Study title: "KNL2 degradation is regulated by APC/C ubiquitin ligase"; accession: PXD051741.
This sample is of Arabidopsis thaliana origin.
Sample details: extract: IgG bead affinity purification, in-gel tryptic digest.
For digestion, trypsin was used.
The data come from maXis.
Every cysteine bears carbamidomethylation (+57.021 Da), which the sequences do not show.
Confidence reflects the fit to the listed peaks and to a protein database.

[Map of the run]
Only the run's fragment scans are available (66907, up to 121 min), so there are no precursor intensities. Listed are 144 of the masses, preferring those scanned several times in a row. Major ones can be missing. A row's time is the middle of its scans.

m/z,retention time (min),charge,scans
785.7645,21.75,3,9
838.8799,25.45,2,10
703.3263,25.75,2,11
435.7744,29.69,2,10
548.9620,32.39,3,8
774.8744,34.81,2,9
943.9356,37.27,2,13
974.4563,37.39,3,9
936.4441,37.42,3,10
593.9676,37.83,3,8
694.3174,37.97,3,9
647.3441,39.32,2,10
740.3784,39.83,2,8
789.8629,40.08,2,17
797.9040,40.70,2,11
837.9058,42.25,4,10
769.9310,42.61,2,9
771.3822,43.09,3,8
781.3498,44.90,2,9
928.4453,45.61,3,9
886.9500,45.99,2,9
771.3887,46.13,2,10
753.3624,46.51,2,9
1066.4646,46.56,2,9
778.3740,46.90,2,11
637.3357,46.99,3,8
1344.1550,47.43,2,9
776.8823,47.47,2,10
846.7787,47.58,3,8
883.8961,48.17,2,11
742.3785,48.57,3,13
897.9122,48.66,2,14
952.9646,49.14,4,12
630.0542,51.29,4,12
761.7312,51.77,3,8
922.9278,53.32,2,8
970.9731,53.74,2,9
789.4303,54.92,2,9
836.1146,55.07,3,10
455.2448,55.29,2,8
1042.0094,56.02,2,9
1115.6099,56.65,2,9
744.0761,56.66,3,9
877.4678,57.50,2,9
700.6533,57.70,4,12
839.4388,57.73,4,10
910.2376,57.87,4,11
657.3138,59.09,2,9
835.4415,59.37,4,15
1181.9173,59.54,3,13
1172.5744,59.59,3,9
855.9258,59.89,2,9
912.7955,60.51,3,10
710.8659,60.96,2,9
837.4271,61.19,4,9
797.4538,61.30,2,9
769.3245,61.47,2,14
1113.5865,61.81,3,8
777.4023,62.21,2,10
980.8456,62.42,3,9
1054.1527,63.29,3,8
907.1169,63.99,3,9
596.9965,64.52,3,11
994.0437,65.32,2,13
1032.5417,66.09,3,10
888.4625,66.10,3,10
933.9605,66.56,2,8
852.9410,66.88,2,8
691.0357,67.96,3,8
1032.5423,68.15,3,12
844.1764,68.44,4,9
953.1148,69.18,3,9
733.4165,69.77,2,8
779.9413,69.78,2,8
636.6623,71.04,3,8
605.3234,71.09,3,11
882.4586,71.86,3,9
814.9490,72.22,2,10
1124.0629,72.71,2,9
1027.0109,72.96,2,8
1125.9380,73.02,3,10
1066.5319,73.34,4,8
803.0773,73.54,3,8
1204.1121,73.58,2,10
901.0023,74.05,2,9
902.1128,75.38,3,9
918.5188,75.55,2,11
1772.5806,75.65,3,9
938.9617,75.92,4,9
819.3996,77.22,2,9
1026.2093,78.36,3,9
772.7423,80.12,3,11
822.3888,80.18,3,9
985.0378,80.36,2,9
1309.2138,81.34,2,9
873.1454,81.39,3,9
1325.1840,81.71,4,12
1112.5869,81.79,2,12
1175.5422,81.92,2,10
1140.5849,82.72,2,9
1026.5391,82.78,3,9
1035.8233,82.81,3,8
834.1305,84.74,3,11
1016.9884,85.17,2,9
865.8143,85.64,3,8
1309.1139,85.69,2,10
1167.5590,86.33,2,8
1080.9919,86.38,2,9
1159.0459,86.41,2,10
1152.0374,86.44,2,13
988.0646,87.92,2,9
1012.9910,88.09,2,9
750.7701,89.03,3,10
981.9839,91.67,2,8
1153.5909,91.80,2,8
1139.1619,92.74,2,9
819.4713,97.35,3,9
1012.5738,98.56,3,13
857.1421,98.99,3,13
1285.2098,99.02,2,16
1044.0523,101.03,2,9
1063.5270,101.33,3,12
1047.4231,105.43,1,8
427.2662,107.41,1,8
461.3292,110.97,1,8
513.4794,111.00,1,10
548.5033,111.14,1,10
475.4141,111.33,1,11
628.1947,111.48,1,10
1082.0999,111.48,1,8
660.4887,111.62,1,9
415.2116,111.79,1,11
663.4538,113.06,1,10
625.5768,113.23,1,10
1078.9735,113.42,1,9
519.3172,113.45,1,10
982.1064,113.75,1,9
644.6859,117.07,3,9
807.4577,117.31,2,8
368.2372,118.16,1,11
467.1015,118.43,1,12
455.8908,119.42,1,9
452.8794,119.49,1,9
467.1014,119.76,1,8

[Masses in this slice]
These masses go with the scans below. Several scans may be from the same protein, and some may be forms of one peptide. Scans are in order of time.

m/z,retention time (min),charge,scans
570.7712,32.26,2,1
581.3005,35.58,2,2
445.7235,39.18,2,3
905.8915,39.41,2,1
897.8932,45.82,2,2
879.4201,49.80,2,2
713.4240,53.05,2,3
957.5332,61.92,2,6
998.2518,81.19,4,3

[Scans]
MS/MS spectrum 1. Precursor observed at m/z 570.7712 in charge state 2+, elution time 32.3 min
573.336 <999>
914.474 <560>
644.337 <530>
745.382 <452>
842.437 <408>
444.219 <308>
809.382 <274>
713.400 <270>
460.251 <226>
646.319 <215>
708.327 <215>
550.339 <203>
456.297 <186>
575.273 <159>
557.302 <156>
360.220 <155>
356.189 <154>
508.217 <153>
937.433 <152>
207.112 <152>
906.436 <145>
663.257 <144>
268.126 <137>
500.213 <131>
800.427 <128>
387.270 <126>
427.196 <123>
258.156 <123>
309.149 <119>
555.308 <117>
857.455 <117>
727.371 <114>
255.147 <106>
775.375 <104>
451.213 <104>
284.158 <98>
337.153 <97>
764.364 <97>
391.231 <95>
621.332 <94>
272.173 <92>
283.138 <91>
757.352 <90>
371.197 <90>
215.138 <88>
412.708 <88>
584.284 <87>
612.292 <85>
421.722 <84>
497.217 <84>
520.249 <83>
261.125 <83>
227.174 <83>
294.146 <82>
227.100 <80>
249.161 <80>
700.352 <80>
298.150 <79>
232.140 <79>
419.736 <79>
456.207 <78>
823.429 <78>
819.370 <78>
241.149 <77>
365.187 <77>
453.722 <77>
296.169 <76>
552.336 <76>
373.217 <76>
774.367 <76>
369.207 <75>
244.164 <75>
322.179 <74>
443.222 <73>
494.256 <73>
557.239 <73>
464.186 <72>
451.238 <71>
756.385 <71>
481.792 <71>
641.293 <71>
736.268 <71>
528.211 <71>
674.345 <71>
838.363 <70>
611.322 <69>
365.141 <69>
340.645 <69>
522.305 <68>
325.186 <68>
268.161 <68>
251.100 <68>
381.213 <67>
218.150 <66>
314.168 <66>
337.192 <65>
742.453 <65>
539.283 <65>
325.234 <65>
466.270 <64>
Proposed sequence: SFPTSIGEM[Oxidation]R
Reliability: 0.80
Close rivals: none
Fragment annotation:
ion	m/z
a2	207.112
y2-CH4SO	258.156
y8-CH4SO++	421.722
y4-CH4SO	444.219
y8++	453.722
y4	508.217
y5-CH4SO	557.302
y6-CH4SO	644.337
y6	708.327
y7-CH4SO	745.382
y7	809.382
y8-CH4SO	842.437
y8	906.436
Further peaks fit a co-eluting peptide: QVGGSYYIVR, 2+, precursor 571.30. Ions: y3 387.270, y5 713.400, y6 800.427, y7 857.455, y8 914.474

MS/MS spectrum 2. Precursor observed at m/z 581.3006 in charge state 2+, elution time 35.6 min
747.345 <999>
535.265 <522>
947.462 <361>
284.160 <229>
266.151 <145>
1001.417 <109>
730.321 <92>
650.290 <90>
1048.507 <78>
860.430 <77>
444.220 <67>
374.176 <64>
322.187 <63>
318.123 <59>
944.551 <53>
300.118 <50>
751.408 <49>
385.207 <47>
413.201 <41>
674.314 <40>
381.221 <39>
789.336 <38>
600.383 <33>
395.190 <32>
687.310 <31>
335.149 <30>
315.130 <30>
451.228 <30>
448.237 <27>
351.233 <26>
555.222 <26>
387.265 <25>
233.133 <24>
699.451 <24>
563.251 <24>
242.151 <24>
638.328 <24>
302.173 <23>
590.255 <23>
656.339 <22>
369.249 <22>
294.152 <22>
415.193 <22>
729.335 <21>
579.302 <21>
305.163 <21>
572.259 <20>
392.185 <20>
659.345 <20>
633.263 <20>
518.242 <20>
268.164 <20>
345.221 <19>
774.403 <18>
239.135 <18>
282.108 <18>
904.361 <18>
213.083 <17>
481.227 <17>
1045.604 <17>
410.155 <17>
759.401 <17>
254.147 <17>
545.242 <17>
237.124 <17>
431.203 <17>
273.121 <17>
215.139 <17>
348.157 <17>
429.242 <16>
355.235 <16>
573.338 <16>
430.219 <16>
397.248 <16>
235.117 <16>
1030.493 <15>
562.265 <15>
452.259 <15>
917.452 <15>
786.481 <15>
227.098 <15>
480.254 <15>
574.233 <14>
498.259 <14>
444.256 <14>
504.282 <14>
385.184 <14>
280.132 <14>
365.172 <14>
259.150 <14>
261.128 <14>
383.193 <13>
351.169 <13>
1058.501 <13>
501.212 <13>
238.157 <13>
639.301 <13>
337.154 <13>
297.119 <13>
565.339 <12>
Proposed sequence: LTSLPDSICR
Reliability: 0.99
Close rivals: none
Fragment annotation:
ion	m/z
b2	215.139
internal-PDS-H2O	282.108
b3-H2O	284.160
internal-PDS	300.118
b3	302.173
y2-NH3	318.123
y2	335.149
y6-H2O++	365.172
y6++	374.176
b4-H2O	397.248
internal-SLPD	413.201
y3-H2O	430.219
y3-NH3	431.203
y3	448.237
y4-NH3	518.242
y4	535.265
y5-NH3	633.263
y5	650.290
y6-H2O	729.335
y6-NH3	730.321
y6	747.345
y7	860.430
y8	947.462
y9-H2O	1030.493
y9	1048.507
Further peaks fit a co-eluting peptide: M[Oxidation]LAGLLKPDDTEGPDR, 3+, precursor 581.96. Ions: b2 261.128, y4 444.220, y6 674.314, y7 789.336, y8 904.361, y9 1001.417

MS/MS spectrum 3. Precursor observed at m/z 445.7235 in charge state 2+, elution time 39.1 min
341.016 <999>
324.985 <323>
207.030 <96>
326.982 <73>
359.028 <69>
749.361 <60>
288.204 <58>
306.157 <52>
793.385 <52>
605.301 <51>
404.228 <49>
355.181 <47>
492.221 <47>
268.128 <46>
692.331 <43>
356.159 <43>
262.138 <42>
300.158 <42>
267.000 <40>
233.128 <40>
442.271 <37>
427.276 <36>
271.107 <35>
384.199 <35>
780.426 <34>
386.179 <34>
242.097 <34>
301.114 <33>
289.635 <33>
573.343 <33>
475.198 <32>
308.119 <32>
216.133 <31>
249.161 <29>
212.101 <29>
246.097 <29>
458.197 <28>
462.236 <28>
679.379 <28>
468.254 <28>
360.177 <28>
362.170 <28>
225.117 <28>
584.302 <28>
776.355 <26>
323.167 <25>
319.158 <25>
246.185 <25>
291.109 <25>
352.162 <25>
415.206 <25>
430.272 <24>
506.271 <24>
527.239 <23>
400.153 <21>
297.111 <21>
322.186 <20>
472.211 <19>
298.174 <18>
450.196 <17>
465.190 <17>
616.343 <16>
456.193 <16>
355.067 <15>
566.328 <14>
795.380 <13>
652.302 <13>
Proposed sequence: PTSIGEMR
Reliability: 0.90
Close rivals: none
Fragment annotation:
ion	m/z
b3-H2O	268.128
y2	306.157
y4-NH3	475.198
y4	492.221
y5	605.301
y6	692.331
y7-NH3	776.355
y7	793.385

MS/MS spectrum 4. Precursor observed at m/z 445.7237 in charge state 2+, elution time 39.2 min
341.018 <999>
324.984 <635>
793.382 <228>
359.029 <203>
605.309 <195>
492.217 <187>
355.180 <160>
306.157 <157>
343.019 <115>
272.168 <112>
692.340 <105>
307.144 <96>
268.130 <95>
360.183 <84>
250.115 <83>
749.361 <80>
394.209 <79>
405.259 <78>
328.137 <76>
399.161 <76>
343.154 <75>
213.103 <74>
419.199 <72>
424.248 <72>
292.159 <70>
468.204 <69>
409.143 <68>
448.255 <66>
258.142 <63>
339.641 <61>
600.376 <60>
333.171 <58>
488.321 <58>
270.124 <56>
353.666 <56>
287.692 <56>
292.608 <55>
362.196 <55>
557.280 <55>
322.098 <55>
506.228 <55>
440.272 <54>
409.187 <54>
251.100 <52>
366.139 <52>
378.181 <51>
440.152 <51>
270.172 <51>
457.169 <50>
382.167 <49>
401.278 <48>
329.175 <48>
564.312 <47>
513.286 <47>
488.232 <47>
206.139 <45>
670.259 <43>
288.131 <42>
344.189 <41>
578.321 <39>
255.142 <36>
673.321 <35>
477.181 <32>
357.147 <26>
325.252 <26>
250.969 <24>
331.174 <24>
The same precursor as scan 3 and at about the same time. The peaks in common include that scan's y2, y4, y5, y6 and y7.
Proposed sequence: PTSIGEMR
Reliability: 0.99
Close rivals: none
Fragment annotation:
ion	m/z
a3	258.142
b3-H2O	268.130
y2	306.157
y4	492.217
y5	605.309
y6	692.340
y7	793.382

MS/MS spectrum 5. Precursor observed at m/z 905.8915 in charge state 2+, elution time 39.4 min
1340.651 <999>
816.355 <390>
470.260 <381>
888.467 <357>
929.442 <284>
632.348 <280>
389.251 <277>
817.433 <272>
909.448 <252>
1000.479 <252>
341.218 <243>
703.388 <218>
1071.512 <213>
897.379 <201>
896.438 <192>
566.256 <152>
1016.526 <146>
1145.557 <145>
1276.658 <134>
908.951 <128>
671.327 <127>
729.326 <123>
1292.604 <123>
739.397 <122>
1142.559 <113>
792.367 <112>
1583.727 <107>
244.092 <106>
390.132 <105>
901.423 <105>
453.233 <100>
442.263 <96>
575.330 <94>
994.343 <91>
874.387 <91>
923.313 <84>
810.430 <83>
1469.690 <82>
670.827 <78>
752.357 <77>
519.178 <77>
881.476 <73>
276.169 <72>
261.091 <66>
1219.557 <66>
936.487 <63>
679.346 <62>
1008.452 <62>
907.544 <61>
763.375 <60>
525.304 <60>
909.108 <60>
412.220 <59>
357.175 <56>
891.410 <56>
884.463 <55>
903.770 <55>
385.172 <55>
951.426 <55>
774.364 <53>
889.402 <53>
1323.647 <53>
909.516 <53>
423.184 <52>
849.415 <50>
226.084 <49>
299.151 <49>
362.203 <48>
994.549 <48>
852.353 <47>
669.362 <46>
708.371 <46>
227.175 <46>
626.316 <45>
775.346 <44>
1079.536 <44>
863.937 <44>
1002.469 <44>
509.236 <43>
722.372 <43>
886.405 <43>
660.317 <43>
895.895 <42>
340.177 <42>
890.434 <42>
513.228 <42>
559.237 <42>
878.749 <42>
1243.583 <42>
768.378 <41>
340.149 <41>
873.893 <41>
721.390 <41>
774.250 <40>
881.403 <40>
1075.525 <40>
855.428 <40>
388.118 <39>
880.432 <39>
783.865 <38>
Proposed sequence: MEEEM[Oxidation]EQANAGWLTR
Reliability: 0.99
Close rivals: none
Fragment annotation:
ion	m/z
b2	261.091
y2	276.169
y3	389.251
b3	390.132
b4	519.178
y4	575.330
y5	632.348
y6	703.388
y7	817.433
precursor-CH4SO++	873.893
y8	888.467
precursor-NH3++	897.379
b7	923.313
b8	994.343
y9	1016.526
y10	1145.557
y11	1292.604
Further peaks fit a co-eluting peptide: IINEPTAAALSYGM[Oxidation]TNK, 2+, precursor 905.46. Ions: b2 227.175, b3 341.218, y3 362.203, b4 470.260, y4 509.236, y5 566.256, y6 729.326, b7 739.397, b8 810.430, y7 816.355, b9 881.476, y8 929.442, b10 994.549, y9 1000.479, y10 1071.512, y13 1340.651, y14 1469.690, y15 1583.727

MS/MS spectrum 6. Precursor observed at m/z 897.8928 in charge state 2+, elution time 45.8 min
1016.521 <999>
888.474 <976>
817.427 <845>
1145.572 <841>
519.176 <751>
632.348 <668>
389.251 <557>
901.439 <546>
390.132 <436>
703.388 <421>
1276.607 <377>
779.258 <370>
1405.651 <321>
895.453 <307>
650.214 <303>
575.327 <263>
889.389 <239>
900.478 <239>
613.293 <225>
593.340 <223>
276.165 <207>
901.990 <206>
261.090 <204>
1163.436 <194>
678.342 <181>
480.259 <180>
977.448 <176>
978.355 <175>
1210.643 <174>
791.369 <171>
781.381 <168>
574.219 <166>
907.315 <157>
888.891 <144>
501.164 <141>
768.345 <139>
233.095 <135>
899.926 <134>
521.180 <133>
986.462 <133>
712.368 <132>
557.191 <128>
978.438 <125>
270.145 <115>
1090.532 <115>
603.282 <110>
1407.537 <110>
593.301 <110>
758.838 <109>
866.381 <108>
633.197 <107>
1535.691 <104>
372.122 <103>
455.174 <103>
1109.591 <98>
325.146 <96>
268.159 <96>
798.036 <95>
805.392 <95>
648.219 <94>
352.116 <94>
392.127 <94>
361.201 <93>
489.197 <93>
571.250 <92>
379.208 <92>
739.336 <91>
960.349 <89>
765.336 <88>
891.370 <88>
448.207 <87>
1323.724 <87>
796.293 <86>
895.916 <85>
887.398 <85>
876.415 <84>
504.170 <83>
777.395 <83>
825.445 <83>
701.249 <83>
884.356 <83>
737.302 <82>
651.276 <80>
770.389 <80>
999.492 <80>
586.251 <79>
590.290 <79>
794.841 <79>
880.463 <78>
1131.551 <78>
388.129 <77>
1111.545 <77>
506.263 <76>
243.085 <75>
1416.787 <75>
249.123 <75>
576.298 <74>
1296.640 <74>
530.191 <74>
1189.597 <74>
Relative to scan 5, the neutral mass is about 16.00 Da lighter. The peaks in common include that scan's y3, y4, y5, y6, y7, y8, y9 and y10. Moved by the same mass: that scan's b7 to 907.315, b8 to 978.355, y11 to 1276.607.
Proposed sequence: MEEEMEQANAGWLTR
Reliability: 0.99
Close rivals: none
Fragment annotation:
ion	m/z
a2	233.095
b2	261.090
y2	276.165
b3-H2O	372.122
y3	389.251
b3	390.132
b4-H2O	501.164
b4	519.176
y4	575.327
y5	632.348
b5	650.214
y6	703.388
y13-H2O++	758.838
b6	779.258
y7	817.427
y8	888.474
precursor-H2O++	888.891
precursor-NH3++	889.389
b7	907.315
b8-H2O	960.349
b8	978.355
y9-NH3	999.492
y9	1016.521
y10	1145.572
b10	1163.436
y11	1276.607
y12	1405.651

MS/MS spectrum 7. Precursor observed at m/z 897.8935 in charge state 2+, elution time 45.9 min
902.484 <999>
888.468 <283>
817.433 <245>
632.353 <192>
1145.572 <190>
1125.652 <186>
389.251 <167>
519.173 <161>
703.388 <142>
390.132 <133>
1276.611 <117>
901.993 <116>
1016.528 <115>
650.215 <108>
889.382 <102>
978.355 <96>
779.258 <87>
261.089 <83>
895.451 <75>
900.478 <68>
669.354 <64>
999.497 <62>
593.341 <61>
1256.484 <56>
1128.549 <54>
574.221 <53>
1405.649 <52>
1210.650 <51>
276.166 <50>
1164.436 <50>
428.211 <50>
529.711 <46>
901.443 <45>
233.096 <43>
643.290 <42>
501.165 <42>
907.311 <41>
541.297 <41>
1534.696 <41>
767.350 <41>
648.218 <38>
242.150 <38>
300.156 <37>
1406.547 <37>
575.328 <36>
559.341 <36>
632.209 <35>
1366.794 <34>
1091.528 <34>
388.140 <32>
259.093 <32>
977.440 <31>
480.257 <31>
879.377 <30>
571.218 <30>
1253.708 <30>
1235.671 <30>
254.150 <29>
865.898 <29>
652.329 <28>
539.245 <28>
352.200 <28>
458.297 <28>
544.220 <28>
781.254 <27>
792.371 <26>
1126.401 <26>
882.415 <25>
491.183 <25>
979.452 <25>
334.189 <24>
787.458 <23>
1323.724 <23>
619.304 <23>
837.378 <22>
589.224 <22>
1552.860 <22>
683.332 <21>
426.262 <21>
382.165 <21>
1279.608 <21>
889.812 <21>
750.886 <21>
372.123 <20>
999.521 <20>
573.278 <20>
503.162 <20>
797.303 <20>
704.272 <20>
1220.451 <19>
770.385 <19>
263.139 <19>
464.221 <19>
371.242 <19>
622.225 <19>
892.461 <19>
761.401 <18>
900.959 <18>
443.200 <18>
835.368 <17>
The same precursor as scan 6 and at about the same time. Recurring here: that scan's y5, y6, y7, y8, y9, y10, y11 and y12.
Proposed sequence: MEEEMEQANAGWLTR
Reliability: 0.99
Close rivals: none
Fragment annotation:
ion	m/z
a2	233.096
internal-EE	259.093
b2	261.089
y2	276.166
y3-H2O	371.242
b3-H2O	372.123
y3	389.251
b3	390.132
a4	491.183
b4-H2O	501.165
b4	519.173
y4	575.328
a5	622.225
b5-H2O	632.209
y5	632.353
b5	650.215
y6	703.388
b6	779.258
y7	817.433
y8	888.468
precursor-NH3++	889.382
b7	907.311
b8	978.355
y9-NH3	999.497
y9	1016.528
y10-NH3	1128.549
y10	1145.572
b11	1220.451
y11	1276.611
y12	1405.649
b12	1406.547
y13	1534.696

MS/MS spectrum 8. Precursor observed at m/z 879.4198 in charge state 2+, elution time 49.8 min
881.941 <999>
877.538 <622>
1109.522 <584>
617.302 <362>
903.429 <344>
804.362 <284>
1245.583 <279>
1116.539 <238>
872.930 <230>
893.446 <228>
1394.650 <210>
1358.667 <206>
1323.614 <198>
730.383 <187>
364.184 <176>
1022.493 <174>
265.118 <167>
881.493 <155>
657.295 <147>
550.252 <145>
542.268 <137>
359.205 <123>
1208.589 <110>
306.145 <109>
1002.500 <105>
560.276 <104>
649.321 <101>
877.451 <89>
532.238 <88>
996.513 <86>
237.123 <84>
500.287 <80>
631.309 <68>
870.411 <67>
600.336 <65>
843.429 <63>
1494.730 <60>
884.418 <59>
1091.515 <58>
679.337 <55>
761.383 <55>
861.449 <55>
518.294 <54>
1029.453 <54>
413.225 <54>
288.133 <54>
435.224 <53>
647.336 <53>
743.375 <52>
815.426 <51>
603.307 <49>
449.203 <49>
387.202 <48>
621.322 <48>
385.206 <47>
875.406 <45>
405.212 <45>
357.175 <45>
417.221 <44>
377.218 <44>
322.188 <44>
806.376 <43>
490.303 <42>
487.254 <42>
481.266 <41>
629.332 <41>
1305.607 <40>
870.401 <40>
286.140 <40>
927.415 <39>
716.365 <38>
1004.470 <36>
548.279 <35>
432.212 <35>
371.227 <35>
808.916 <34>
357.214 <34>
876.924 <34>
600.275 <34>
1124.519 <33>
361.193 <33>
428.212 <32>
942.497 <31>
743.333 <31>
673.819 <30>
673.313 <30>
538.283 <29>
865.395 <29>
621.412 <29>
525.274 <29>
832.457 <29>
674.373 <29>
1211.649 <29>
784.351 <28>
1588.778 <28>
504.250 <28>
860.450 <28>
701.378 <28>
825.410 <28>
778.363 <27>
Proposed sequence: TYVADVSEYLGSNSPR
Reliability: 0.99
Close rivals: none
Fragment annotation:
ion	m/z
a2	237.123
b2	265.118
internal-VAD	286.140
y3	359.205
b3	364.184
internal-VADV	385.206
b4	435.224
internal-YVAD	449.203
b5-H2O	532.238
y5-H2O	542.268
b5	550.252
y5	560.276
y6-NH3	600.275
y6	617.302
a6	621.322
b6-H2O	631.309
b6	649.321
y7	730.383
b8	865.395
precursor-H2O++	870.411
y8	893.446
y9-H2O	1004.470
y9	1022.493
y10-H2O	1091.515
y10	1109.522
y11	1208.589
y12-H2O	1305.607
y12	1323.614
y13	1394.650

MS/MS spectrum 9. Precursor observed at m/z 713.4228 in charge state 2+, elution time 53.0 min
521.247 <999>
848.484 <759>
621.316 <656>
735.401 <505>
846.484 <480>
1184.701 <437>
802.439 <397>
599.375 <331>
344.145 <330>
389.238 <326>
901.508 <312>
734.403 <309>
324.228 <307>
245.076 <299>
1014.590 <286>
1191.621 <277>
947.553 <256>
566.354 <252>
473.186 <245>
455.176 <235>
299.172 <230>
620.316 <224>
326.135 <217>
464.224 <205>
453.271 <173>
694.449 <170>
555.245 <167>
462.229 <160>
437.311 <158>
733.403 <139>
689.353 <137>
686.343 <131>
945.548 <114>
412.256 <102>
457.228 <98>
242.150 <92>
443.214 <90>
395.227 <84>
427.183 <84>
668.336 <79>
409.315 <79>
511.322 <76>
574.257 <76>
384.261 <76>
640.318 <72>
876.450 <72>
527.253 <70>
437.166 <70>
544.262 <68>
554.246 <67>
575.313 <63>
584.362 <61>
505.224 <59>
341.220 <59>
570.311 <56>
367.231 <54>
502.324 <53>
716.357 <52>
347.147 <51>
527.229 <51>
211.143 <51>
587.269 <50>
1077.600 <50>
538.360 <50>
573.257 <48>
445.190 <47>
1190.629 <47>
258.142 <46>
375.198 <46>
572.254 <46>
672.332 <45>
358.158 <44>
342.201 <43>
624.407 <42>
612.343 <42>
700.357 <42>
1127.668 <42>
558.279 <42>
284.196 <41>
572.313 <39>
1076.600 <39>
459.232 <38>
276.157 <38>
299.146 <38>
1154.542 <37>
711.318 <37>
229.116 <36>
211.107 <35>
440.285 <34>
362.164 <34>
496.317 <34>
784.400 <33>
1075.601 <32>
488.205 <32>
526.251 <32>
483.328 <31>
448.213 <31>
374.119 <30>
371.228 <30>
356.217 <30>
Proposed sequence: IQGLLVLNLSNNK
Reliability: 0.99
Close rivals: none
Fragment annotation:
ion	m/z
b2	242.150
b3	299.172
y3	375.198
a4	384.261
b4-NH3	395.227
b4	412.256
y4	462.229
y5	575.313
b6	624.407
y6-NH3	672.332
y6	689.353
y7	802.439
y8	901.508
y9	1014.590
y10	1127.668
y11	1184.701

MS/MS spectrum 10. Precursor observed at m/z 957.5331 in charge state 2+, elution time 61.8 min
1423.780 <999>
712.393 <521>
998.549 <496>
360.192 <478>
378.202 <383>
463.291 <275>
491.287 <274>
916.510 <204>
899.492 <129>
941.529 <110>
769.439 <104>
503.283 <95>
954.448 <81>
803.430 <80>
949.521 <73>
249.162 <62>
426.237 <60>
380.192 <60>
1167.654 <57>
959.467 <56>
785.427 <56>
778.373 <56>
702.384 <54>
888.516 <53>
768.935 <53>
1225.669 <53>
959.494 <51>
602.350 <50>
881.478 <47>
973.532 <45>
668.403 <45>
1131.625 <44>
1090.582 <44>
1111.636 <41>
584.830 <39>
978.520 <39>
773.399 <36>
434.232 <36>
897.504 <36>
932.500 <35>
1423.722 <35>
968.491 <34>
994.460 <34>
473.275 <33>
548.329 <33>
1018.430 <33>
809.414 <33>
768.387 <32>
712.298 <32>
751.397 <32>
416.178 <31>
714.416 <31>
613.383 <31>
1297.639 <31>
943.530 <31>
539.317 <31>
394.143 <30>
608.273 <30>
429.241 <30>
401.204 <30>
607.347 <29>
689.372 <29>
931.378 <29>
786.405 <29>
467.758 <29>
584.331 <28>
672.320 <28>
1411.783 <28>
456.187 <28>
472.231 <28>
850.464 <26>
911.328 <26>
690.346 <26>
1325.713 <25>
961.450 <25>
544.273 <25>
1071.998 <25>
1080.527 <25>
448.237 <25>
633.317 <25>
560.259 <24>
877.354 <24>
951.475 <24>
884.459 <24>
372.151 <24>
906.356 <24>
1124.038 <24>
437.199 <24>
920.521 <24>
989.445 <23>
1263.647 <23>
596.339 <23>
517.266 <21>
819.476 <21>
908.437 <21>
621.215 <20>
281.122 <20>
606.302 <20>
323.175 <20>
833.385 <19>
Proposed sequence: LTYLPTNIGPELVNLEK
Reliability: 0.99
Close rivals: none
Fragment annotation:
ion	m/z
b3-H2O	360.192
b3	378.202
internal-LPTN	426.237
a4	463.291
b4-H2O	473.275
b4	491.287
y4	503.283
y5	602.350
y13++	712.393
y14++	768.935
b7-NH3	786.405
b7	803.430
y15++	850.464
a8	888.516
b8-NH3	899.492
b8	916.510
y8	941.529
b9	973.532
y9	998.549
y10	1111.636
y11	1225.669
b13	1411.783
y13	1423.780

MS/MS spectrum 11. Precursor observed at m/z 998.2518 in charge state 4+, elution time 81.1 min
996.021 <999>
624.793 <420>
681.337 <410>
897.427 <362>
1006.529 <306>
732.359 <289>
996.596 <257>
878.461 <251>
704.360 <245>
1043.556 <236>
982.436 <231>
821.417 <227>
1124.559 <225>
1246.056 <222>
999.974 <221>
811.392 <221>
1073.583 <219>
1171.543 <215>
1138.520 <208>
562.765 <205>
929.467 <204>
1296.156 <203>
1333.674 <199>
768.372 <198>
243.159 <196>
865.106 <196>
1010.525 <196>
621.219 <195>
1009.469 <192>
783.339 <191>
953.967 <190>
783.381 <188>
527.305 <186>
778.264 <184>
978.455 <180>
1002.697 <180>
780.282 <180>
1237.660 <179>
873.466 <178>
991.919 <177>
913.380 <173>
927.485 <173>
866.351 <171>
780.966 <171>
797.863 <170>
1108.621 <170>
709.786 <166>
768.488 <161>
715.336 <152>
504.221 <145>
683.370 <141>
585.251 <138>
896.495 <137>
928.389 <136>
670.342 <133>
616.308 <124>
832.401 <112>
Proposed sequence: HLDAHFNELNGLPDSFVLLTNLEYLNLSSNFSDLK
Reliability: 0.90
Close rivals: none
Fragment annotation:
ion	m/z
b11++	624.793
b12++	681.337
b21+++	783.381
y8	897.427
y16++	929.467
b17++	953.967
y9	1010.525
y10	1124.559
y11	1237.660

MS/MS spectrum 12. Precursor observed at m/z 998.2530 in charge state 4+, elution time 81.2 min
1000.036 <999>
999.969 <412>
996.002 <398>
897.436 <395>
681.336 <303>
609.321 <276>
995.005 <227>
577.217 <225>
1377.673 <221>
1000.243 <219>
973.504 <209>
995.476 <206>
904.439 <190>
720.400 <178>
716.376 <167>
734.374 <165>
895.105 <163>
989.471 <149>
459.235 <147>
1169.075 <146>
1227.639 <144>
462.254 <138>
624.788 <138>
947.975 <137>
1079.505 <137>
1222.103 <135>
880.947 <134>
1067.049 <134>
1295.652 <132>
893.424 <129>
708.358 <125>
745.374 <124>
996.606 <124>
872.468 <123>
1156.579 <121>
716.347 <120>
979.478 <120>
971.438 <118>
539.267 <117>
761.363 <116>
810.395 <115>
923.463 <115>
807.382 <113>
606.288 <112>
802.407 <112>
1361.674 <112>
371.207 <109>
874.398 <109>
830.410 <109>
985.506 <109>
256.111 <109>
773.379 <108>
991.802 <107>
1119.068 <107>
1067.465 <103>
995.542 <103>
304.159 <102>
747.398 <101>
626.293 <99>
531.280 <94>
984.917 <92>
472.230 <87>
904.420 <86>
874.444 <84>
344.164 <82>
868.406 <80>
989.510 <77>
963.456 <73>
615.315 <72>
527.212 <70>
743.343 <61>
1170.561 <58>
The same precursor as scan 11 and at about the same time. The peaks in common include scan 11's b11++, b12++ and y8.
Proposed sequence: HLDAHFNELNGLPDSFVLLTNLEYLNLSSNFSDLK
Reliability: 0.90
Close rivals: none
Fragment annotation:
ion	m/z
y4	462.254
b9++	539.267
y5	609.321
b11++	624.788
b12++	681.336
b20+++	745.374
y7	810.395
y8	897.436
b16++	904.420
b19++	1067.049
b22-H2O++	1222.103
b23++	1295.652
b12	1361.674

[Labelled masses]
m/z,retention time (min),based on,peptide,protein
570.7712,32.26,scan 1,SFPTSIGEM[Oxidation]R (uncertain),"PIRL9, if the peptide is right"
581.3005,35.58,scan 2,LTSLPDSICR,PIRL9
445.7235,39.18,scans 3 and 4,PTSIGEMR,PIRL9 (or a close relative)
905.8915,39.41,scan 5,MEEEM[Oxidation]EQANAGWLTR,PIRL9
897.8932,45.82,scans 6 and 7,MEEEMEQANAGWLTR,PIRL9
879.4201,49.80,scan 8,TYVADVSEYLGSNSPR,PIRL9
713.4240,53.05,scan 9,IQGLLVLNLSNNK,PIRL9
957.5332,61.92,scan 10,LTYLPTNIGPELVNLEK,PIRL9
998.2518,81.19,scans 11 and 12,HLDAHFNELNGLPDSFVLLTNLEYLNLSSNFSDLK,PIRL9

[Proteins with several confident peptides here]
- Scans 2, 3, 4, 5, 6, 7, 8, 9, 10, 11 and 12: 7 peptides of Plant intracellular Ras-group-related LRR protein 9 (PIRL9, Q8VYG9). These scans cover residues 220-232, 279-288, 302-318, 330-337, 341-375, 455-469 and 476-491 of its 499 residues. 1 of the peptides could also come from a close relative. Scan 1 may belong here too.